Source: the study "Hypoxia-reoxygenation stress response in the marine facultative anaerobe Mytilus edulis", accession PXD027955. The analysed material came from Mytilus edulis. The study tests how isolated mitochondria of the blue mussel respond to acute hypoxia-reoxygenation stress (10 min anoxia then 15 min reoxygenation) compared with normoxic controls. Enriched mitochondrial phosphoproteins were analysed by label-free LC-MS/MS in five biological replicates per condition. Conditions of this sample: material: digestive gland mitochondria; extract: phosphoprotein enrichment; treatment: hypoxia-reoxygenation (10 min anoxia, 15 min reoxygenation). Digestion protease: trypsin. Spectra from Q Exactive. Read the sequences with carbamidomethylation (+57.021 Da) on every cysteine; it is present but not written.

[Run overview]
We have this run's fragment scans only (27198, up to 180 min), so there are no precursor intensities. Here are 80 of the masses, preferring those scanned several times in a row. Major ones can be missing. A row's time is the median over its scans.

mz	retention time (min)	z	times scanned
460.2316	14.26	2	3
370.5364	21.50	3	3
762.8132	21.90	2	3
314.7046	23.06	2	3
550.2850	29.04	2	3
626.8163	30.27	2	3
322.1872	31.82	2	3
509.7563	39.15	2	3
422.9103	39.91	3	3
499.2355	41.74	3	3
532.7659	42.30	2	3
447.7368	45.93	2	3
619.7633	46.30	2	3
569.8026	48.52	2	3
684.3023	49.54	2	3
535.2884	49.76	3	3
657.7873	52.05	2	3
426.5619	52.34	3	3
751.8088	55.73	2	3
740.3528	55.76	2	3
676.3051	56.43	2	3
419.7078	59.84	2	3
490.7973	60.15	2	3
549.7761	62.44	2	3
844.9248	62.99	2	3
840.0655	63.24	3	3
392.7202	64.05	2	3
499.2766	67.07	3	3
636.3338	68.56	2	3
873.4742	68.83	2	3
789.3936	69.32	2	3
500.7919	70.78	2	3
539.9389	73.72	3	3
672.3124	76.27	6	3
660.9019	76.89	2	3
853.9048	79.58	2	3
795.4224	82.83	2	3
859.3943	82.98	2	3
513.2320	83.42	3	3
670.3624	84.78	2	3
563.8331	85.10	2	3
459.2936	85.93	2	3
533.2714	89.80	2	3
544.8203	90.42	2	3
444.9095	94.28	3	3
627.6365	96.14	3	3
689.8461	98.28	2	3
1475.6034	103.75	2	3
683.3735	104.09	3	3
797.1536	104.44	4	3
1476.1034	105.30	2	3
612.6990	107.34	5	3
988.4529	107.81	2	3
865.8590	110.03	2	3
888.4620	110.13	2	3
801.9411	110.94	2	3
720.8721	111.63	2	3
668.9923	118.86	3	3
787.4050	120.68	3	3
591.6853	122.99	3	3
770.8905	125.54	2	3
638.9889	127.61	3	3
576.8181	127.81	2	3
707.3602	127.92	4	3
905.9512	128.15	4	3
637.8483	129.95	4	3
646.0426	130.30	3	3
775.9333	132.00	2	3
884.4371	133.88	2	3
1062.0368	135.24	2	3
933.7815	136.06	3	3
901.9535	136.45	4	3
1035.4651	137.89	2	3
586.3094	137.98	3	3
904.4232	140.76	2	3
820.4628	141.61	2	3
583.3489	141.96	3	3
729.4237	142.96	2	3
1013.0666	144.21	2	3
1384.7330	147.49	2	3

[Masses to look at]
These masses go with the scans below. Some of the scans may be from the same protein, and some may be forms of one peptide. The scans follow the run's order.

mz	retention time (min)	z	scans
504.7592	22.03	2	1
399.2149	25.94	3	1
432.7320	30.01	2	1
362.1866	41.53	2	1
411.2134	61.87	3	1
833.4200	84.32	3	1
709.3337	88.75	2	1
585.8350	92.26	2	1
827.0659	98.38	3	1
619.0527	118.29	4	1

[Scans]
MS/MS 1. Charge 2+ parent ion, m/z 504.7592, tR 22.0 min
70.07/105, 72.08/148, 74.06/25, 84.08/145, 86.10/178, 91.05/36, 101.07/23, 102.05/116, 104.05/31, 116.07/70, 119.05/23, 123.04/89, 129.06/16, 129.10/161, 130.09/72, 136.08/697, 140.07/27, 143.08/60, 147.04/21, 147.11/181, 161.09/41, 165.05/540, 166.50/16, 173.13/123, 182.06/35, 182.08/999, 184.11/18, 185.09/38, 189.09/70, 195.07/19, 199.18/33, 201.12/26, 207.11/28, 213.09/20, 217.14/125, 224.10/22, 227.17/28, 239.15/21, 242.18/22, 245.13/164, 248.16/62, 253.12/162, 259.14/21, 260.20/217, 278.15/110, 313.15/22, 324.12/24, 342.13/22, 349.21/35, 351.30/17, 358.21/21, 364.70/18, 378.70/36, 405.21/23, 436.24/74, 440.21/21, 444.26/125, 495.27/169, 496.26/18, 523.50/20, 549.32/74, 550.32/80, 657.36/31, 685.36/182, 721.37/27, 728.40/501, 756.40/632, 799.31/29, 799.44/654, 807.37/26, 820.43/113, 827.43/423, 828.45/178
Peak annotations: 182.08: y1, 136.08: imm Y, 799.44: a9, 756.40: b8, 728.40: a8, 827.43: b9, 685.36: b7, 253.12: y2, 72.08: imm V, 444.26: b4, 173.13: internal TV-CO, 820.43: y8, 70.07: imm P, 189.09: b2, 143.08: internal AA, 161.09: a2, 185.09: internal PS, 378.70: b8²⁺, 657.36: a7, 721.37: y7, 201.12: internal TV, 74.06: imm T, 405.21: b9-H2O²⁺, 101.07: internal GA-CO, 313.15: internal PSGA, 129.06: internal GA
Proposed peptide: STVRPSGAAY
Confidence in the match: 99%
Next best: none close
From: NADH dehydrogenase [ubiquinone] 1 alpha subcomplex subunit 9, mitochondrial (MEDL_16880, A0A8S3R5Y8)

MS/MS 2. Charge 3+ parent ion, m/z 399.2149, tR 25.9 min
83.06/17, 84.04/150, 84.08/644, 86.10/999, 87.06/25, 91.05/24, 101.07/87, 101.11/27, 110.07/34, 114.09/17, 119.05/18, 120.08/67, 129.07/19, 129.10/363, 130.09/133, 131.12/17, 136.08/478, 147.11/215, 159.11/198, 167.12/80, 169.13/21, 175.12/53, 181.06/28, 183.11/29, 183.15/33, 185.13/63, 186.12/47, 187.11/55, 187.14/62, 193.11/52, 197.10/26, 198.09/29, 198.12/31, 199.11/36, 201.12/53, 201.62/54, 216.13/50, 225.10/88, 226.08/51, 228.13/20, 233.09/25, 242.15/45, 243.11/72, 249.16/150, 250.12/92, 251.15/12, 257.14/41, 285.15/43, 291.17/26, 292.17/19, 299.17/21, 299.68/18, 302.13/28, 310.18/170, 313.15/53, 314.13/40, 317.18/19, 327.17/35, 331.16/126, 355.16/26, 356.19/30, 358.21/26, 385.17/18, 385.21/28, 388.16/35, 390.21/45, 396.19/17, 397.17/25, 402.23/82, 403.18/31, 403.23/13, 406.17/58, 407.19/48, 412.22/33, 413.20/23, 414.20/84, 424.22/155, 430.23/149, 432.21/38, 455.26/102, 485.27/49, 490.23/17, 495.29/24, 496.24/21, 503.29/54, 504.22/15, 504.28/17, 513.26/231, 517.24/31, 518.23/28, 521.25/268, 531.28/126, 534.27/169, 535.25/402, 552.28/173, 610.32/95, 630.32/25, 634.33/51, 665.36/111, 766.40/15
Peak annotations: 86.10: imm L/I, 84.08: imm K-NH3, 136.08: imm Y, 535.25: y4-NH3, 129.10: y1-H2O, 513.26: b5-H2O, 147.11: y1, 552.28: y4, 310.18: y2, 534.27: y9²⁺, 424.22: y3, 84.04: imm Q-NH3, 430.23: b4, 130.09: y1-NH3, 331.16: b3, 531.28: b5, 665.36: y5, 101.07: imm Q, 402.23: a4, 243.11: internal QN, 406.17: internal QNY, 313.15: b3-H2O, 201.12: internal VT, 216.13: b2, 407.19: y3-NH3, 242.15: internal IQ, 257.14: b5-H2O²⁺, 314.13: b3-NH3, 199.11: b2-NH3, 412.22: b4-H2O, 403.18: internal SDVT, 198.12: b2-H2O, 356.19: internal IQN, 183.11: internal VT-H2O, 302.13: internal SDV, 101.11: a1, 87.06: imm N, 413.20: b4-NH3, 292.17: y2-H2O, 766.40: y6
Proposed peptide: KSDVTIQNYK
Confidence in the match: 99%
Next best: none close
From: NADH dehydrogenase [ubiquinone] 1 alpha subcomplex subunit 9, mitochondrial (MEDL_16880, A0A8S3R5Y8)

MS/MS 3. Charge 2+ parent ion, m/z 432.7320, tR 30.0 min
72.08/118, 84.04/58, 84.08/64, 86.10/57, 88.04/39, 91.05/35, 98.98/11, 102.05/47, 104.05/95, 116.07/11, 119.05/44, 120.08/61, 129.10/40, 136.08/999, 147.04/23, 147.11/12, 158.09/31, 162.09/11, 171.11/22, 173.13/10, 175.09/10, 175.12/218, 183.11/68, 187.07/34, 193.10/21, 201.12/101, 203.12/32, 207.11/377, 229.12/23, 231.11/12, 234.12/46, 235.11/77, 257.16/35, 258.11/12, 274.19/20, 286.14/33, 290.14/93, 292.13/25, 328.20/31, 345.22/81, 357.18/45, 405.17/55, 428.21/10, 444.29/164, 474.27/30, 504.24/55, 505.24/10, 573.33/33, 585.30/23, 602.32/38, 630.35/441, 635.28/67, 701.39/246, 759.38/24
Peak annotations: 136.08: imm Y, 630.35: y6, 207.11: a2, 701.39: y7, 175.12: y1, 444.29: y4, 72.08: imm V, 201.12: internal EV-CO, 345.22: y3, 235.11: b2, 84.04: imm E-H2O, 102.05: imm E, 357.18: internal AGEV, 257.16: y2-NH3, 187.07: internal GE, 286.14: internal GEV, 573.33: y5, 158.09: y1-NH3, 328.20: y3-NH3, 292.13: b3, 229.12: internal EV, 171.11: internal VA, 274.19: y2, 258.11: internal AGE
Proposed peptide: YAGEVAVR
Confidence in the match: 99%
Next best: none close
From: NADH dehydrogenase [ubiquinone] 1 alpha subcomplex subunit 9, mitochondrial (MEDL_16880, A0A8S3R5Y8)

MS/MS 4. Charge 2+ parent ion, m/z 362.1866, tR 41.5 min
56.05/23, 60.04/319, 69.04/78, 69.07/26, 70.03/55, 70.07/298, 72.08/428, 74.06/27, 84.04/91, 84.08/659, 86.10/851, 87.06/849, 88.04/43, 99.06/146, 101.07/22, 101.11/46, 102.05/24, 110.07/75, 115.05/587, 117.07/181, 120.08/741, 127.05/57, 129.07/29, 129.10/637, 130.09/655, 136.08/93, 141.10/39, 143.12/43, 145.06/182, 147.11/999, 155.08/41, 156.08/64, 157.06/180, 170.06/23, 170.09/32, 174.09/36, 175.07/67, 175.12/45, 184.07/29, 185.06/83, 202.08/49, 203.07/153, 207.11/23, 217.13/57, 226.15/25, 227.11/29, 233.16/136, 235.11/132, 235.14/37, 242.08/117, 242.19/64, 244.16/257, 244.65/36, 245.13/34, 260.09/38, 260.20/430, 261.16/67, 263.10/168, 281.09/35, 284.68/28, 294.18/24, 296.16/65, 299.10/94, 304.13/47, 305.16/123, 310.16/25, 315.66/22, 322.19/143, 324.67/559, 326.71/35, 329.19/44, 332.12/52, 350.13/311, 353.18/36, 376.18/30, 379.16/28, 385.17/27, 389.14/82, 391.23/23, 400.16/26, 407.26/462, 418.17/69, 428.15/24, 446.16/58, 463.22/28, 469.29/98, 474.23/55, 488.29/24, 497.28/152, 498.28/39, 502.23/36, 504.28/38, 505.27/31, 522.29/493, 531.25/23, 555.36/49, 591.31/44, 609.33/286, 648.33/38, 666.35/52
Peak annotations: 147.11: y1, 86.10: imm L/I, 87.06: a2, 120.08: imm F, 84.08: imm K-NH3, 130.09: y1-NH3, 129.10: y1-H2O, 115.05: b2, 324.67: y6-H2O²⁺, 522.29: y4, 407.26: y3, 260.20: y2, 60.04: imm S, 350.13: internal SDF, 145.06: internal GS, 117.07: internal GS-CO, 263.10: internal DF, 203.07: internal SD, 233.16: internal FL-CO, 235.11: internal DF-CO, 305.16: y5²⁺, 242.08: internal GSD-H2O, 299.10: b4-H2O, 185.06: internal SD-H2O, 175.07: internal SD-CO, 261.16: internal FL, 296.16: y5-H2O²⁺, 242.19: y2-H2O, 446.16: b5-H2O, 127.05: internal GS-H2O, 666.35: y6, 332.12: internal SDF-H2O, 202.08: b3, 101.11: imm K, 591.31: y5-H2O, 88.04: imm D, 260.09: internal GSD, 648.33: y6-H2O, 504.28: y4-H2O, 174.09: a3, 353.18: prec-H2O²⁺, 505.27: y4-NH3, 376.18: internal DFL, 184.07: b3-H2O, 463.22: internal SDFL
Proposed peptide: GGSDFLK
Confidence in the match: 99%
Next best: none close
From: NADH dehydrogenase [ubiquinone] 1 alpha subcomplex subunit 9, mitochondrial (MEDL_16880, A0A8S3R5Y8)

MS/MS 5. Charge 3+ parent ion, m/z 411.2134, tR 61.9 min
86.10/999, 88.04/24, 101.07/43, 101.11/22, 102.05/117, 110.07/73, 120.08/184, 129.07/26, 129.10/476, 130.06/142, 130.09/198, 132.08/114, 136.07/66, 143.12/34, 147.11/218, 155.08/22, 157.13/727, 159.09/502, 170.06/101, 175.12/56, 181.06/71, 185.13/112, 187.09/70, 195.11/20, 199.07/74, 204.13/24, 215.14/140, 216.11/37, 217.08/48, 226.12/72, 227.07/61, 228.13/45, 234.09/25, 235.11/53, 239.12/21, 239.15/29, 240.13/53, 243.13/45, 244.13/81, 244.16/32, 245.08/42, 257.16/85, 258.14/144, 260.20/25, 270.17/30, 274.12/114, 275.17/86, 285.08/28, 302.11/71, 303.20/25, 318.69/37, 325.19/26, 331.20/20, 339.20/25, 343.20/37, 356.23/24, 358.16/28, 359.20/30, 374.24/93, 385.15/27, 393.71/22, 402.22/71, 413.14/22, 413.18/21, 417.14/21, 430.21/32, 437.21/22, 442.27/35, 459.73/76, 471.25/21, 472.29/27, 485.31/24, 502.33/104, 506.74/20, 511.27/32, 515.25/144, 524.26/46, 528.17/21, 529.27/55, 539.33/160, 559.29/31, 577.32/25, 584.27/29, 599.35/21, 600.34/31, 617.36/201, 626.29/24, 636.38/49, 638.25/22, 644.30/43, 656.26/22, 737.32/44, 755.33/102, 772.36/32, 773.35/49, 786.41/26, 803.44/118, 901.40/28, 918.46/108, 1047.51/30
Peak annotations: no assignments
Proposed peptide: unidentified

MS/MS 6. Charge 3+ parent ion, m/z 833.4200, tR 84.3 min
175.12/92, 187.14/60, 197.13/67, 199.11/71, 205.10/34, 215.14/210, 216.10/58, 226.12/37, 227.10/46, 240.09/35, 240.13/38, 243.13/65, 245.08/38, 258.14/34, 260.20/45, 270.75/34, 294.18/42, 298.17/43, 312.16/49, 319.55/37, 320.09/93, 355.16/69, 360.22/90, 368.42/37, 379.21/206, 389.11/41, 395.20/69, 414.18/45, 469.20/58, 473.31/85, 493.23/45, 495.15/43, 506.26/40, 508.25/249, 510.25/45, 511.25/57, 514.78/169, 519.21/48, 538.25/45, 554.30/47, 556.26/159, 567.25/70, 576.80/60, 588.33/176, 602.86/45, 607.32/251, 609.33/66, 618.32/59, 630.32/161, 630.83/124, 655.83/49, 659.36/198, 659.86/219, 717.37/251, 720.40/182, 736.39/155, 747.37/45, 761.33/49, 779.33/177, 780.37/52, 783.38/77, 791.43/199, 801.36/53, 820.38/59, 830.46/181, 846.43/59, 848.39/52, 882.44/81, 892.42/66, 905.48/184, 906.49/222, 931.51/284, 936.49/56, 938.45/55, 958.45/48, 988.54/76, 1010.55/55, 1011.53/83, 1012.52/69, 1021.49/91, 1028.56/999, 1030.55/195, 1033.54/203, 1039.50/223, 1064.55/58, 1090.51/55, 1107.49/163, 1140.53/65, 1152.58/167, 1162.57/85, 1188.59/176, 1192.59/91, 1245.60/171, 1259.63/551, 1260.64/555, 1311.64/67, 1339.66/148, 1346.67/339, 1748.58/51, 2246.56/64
Peak annotations: 1028.56: y9, 1346.67: y12, 931.51: y8, 717.37: y6, 1039.50: b9, 215.14: a2, 830.46: y7, 1188.59: y10, 588.33: y5, 1245.60: y11, 514.78: y9²⁺, 1152.58: b10, 556.26: internal PTLED, 736.39: b6, 1021.49: b9-H2O, 360.22: y3, 473.31: y4, 1011.53: y9-NH3, 882.44: b16-H2O²⁺, 395.20: internal KEH, 243.13: b2, 576.80: b10²⁺, 618.32: b11-H2O²⁺, 511.25: b9-H2O²⁺, 1010.55: y9-H2O, 938.45: b8, 655.83: b12²⁺
Proposed peptide: LEKEHVSDTLTGCPTLEDLNVK
Confidence in the match: 99%
Next best: none close
From: NADH dehydrogenase [ubiquinone] 1 alpha subcomplex subunit 9, mitochondrial (MEDL_16880, A0A8S3R5Y8)
Apparently also in the isolation window: GDM[Oxidation]SPEQNALVEGFR (2+, m/z 833.38): 175.12: y1, 320.09: b3, 379.21: y3, 508.25: y4, 607.32: y5, 720.40: y6, 791.43: y7, 905.48: y8, 1033.54: y9, 1162.57: y10, 1259.63: y11

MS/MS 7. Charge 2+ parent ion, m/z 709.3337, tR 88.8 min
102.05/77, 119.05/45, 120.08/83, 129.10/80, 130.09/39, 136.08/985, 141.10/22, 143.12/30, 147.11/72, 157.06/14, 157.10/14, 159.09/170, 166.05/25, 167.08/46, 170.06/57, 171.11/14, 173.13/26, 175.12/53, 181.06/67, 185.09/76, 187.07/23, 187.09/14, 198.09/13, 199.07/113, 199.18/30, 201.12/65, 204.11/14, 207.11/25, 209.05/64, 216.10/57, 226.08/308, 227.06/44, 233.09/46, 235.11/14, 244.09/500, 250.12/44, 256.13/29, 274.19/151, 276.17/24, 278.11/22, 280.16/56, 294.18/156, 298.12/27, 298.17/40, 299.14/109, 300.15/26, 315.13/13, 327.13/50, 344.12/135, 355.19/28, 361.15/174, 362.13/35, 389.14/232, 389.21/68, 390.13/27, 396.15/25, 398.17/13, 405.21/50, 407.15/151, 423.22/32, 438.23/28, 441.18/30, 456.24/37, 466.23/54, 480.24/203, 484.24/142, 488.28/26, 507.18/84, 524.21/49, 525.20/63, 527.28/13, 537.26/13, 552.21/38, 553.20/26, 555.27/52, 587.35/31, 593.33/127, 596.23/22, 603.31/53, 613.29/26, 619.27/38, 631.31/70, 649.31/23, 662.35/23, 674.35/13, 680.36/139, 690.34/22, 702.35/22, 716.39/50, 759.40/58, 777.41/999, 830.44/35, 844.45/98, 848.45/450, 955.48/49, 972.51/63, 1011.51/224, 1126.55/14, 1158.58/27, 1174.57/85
Peak annotations: 777.41: y7, 136.08: imm Y, 244.09: b2, 848.45: y8, 226.08: b2-H2O, 389.14: b3-H2O, 1011.51: y9, 480.24: y4, 294.18: y2, 407.15: b3, 484.24: internal PSLGE, 680.36: y6, 593.33: y5, 299.14: internal YY-CO, 1174.57: y10, 120.08: imm F, 129.10: y1-H2O, 102.05: a1, 185.09: internal PS, 147.11: y1, 631.31: internal PSLGEF, 389.21: y7²⁺, 201.12: internal SL, 759.40: y7-H2O, 216.10: a2, 280.16: internal PSL-H2O, 327.13: internal YY, 405.21: y3-H2O, 167.08: internal PS-H2O, 250.12: internal NY-CO, 227.06: b2-NH3, 298.17: internal PSL, 130.09: y1-NH3, 552.21: b4-H2O, 830.44: y8-H2O, 423.22: y3, 441.18: internal NYY, 143.12: internal LG-CO, 256.13: internal APS, 355.19: internal PSLG, 300.15: internal LGE, 173.13: internal SL-CO, 207.11: internal YA-CO, 276.17: y2-H2O, 662.35: y6-H2O, 187.07: internal GE, 278.11: internal NY, 171.11: internal LG, 157.10: internal PS-CO, 235.11: internal YA, 398.17: internal YYA
Proposed peptide: ENYYAPSLGEFK
Confidence in the match: 99%
Next best: none close
From: NADH dehydrogenase [ubiquinone] 1 alpha subcomplex subunit 9, mitochondrial (MEDL_16880, A0A8S3R5Y8)
Apparently also in the isolation window: EMWQQEVVDVR (2+, m/z 709.84): 175.12: y1, 274.19: y2, 488.28: y4, 587.35: y5, 716.39: y6, 844.45: y7, 972.51: y8, 1158.58: y9

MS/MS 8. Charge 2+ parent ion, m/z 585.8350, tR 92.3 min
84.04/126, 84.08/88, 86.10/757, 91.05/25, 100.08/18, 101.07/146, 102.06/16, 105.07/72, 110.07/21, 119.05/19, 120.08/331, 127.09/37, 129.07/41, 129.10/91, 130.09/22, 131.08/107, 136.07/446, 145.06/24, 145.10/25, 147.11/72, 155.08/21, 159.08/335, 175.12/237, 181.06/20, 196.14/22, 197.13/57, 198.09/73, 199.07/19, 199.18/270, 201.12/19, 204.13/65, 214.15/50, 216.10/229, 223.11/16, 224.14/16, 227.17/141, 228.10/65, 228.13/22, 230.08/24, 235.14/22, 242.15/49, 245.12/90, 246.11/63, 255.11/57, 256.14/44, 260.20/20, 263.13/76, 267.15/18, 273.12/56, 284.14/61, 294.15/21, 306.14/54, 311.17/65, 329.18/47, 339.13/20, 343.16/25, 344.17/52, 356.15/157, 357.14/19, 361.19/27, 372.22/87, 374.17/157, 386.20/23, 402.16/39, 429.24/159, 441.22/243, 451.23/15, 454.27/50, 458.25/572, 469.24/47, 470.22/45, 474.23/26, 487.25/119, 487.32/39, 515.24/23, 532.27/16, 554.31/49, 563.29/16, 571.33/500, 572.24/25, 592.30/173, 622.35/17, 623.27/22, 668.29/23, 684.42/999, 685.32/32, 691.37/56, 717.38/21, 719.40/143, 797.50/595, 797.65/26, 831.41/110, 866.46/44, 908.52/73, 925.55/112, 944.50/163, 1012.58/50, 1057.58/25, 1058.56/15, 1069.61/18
Peak annotations: 684.42: y5, 86.10: imm L/I, 797.50: y6, 458.25: y3, 571.33: y4, 159.08: b2, 199.18: internal II-CO, 441.22: y3-NH3, 175.12: y1, 216.10: internal SQ, 374.17: b4, 356.15: b4-H2O, 101.07: imm Q, 227.17: internal II, 84.04: imm Q-NH3, 487.25: b5, 925.55: y7, 131.08: a2, 198.09: internal SQ-H2O, 908.52: y7-NH3, 228.10: b3-H2O, 311.17: internal SQI-H2O, 246.11: b3, 284.14: internal PW, 255.11: internal GSQ-H2O, 273.12: internal GSQ, 344.17: y2-NH3, 1012.58: y8, 214.15: internal QI-CO, 242.15: internal QI, 329.18: internal SQI, 469.24: b5-H2O, 470.22: b5-NH3, 256.14: internal PW-CO, 361.19: y2, 145.06: internal GS, 386.20: internal GSQI, 1069.61: y9
Proposed peptide: TGSQIILPWR
Confidence in the match: 99%
Next best: none close
From: NADH dehydrogenase [ubiquinone] 1 alpha subcomplex subunit 9, mitochondrial (MEDL_16880, A0A8S3R5Y8)

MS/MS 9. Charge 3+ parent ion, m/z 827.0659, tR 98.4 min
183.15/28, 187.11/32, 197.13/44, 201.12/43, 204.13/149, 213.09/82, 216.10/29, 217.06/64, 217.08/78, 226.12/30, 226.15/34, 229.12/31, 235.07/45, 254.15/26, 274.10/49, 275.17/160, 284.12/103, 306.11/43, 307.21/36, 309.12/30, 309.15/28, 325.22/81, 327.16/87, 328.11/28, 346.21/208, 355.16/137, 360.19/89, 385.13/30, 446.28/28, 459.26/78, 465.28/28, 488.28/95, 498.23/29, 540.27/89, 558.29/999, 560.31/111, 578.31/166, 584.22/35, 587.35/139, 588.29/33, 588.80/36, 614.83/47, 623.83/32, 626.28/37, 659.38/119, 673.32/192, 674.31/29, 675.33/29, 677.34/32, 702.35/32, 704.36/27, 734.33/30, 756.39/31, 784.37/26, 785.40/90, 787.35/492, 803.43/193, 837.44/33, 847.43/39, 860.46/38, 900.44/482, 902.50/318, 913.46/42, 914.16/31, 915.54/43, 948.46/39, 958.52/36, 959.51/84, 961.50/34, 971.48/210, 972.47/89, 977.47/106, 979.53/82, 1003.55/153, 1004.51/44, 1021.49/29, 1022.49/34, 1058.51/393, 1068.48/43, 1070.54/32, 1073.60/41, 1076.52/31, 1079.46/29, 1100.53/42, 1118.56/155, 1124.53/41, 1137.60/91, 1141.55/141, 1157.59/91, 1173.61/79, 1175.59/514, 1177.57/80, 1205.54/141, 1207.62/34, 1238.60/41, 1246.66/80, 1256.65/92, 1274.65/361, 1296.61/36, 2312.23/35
Peak annotations: 558.29: y6, 1175.59: b11, 787.35: y8, 900.44: y9, 1058.51: y11, 1274.65: b12, 902.50: b8, 971.48: y10, 346.21: y4, 803.43: b7, 673.32: y7, 275.17: y3, 1118.56: b10, 1003.55: b9, 204.13: y2, 1141.55: y12-CH4SO, 1205.54: y12, 587.35: b5, 355.16: internal PDAA, 560.31: internal PVYVT, 284.12: internal PDA, 488.28: b4, 1256.65: b12-H2O, 1157.59: b11-H2O, 540.27: y6-H2O, 360.19: internal PVY, 213.09: internal DP, 325.22: b3, 1246.66: a12, 217.08: internal TD, 459.26: internal PVYV, 217.06: internal M[Oxidation]S-H2O, 274.10: internal TDG, 235.07: internal M[Oxidation]S, 197.13: internal PV, 306.11: internal M[Oxidation]SA, 201.12: internal VT, 307.21: b3-H2O, 226.15: b2, 187.11: y2-NH3, 702.35: b13-H2O²⁺, 328.11: internal DPD, 784.37: y23³⁺
Proposed peptide: KPVYVTDVTDGVM[Oxidation]SALNDPDAAGK
Confidence in the match: 90%
Next best: none close
From: NADH dehydrogenase [ubiquinone] 1 alpha subcomplex subunit 9, mitochondrial (MEDL_16880, A0A8S3R5Y8)

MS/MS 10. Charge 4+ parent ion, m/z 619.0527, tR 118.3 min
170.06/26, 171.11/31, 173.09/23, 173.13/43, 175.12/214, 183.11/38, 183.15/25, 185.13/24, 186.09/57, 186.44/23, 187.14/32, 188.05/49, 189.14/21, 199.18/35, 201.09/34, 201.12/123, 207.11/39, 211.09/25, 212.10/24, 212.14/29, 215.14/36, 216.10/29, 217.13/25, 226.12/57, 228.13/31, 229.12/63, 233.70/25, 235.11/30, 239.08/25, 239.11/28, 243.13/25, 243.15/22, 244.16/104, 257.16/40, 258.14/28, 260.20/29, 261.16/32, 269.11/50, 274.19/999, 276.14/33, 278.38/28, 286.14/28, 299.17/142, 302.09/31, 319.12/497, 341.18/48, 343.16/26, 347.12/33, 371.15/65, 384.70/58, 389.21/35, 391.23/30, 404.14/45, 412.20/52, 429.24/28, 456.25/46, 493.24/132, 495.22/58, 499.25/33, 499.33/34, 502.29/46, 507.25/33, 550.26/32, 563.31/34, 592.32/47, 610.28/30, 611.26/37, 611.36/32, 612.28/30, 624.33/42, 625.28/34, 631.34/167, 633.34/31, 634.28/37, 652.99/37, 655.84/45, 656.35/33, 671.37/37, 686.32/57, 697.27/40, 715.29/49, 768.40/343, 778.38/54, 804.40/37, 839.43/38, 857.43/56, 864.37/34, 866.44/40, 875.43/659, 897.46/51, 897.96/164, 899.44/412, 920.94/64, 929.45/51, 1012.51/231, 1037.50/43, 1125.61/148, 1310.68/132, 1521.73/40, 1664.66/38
Peak annotations: 274.19: y2, 319.12: a2, 899.44: y7, 768.40: y6, 1012.51: y8, 175.12: y1, 631.34: y5, 897.96: y16²⁺ M+1, 1125.61: y9, 299.17: internal LGQ, 1310.68: y11, 201.12: internal DL-CO, 371.15: internal PSAD, 229.12: internal DL, 495.22: internal HEID, 384.70: y6²⁺, 186.09: internal GQ, 778.38: b14-H2O²⁺, 897.46: y16²⁺, 269.11: internal MH, 502.29: y4, 404.14: b3, 655.84: y11²⁺, 257.16: y2-NH3, 215.14: internal EI-CO, 389.21: y3, 563.31: y9²⁺, 347.12: b2, 276.14: internal M[Oxidation]K, 171.11: internal LG, 610.28: b11²⁺, 286.14: internal DLG, 243.13: internal EI
Proposed peptide: CWGM[Oxidation]KPSADLGQLIMHEIDVR at M+1
Confidence in the match: 99%
Next best: none close
From: NADH dehydrogenase [ubiquinone] 1 alpha subcomplex subunit 9, mitochondrial (MEDL_16880, A0A8S3R5Y8)

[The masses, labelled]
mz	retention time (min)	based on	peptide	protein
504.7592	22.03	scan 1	STVRPSGAAY	NADH dehydrogenase [ubiquinone] 1 alpha subcomplex subunit 9, mitochondrial (A0A8S3R5Y8)
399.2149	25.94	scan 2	KSDVTIQNYK	NADH dehydrogenase [ubiquinone] 1 alpha subcomplex subunit 9, mitochondrial (A0A8S3R5Y8)
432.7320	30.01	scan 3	YAGEVAVR	NADH dehydrogenase [ubiquinone] 1 alpha subcomplex subunit 9, mitochondrial (A0A8S3R5Y8)
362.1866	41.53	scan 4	GGSDFLK	NADH dehydrogenase [ubiquinone] 1 alpha subcomplex subunit 9, mitochondrial (A0A8S3R5Y8)
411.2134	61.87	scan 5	unknown	-
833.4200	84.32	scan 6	LEKEHVSDTLTGCPTLEDLNVK	NADH dehydrogenase [ubiquinone] 1 alpha subcomplex subunit 9, mitochondrial (A0A8S3R5Y8)
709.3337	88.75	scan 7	ENYYAPSLGEFK	NADH dehydrogenase [ubiquinone] 1 alpha subcomplex subunit 9, mitochondrial (A0A8S3R5Y8)
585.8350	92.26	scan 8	TGSQIILPWR	NADH dehydrogenase [ubiquinone] 1 alpha subcomplex subunit 9, mitochondrial (A0A8S3R5Y8)
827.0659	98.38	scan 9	KPVYVTDVTDGVM[Oxidation]SALNDPDAAGK	NADH dehydrogenase [ubiquinone] 1 alpha subcomplex subunit 9, mitochondrial (A0A8S3R5Y8)
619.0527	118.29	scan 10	CWGM[Oxidation]KPSADLGQLIMHEIDVR at M+1	NADH dehydrogenase [ubiquinone] 1 alpha subcomplex subunit 9, mitochondrial (A0A8S3R5Y8)

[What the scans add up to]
- Scans 1, 2, 3, 4, 6, 7, 8, 9 and 10: 9 peptides of NADH dehydrogenase [ubiquinone] 1 alpha subcomplex subunit 9, mitochondrial (MEDL_16880, A0A8S3R5Y8). These scans cover residues 31-40, 74-83, 89-109, 181-187, 190-197, 246-269, 331-352, 370-381 and 388-397 of its 397 residues.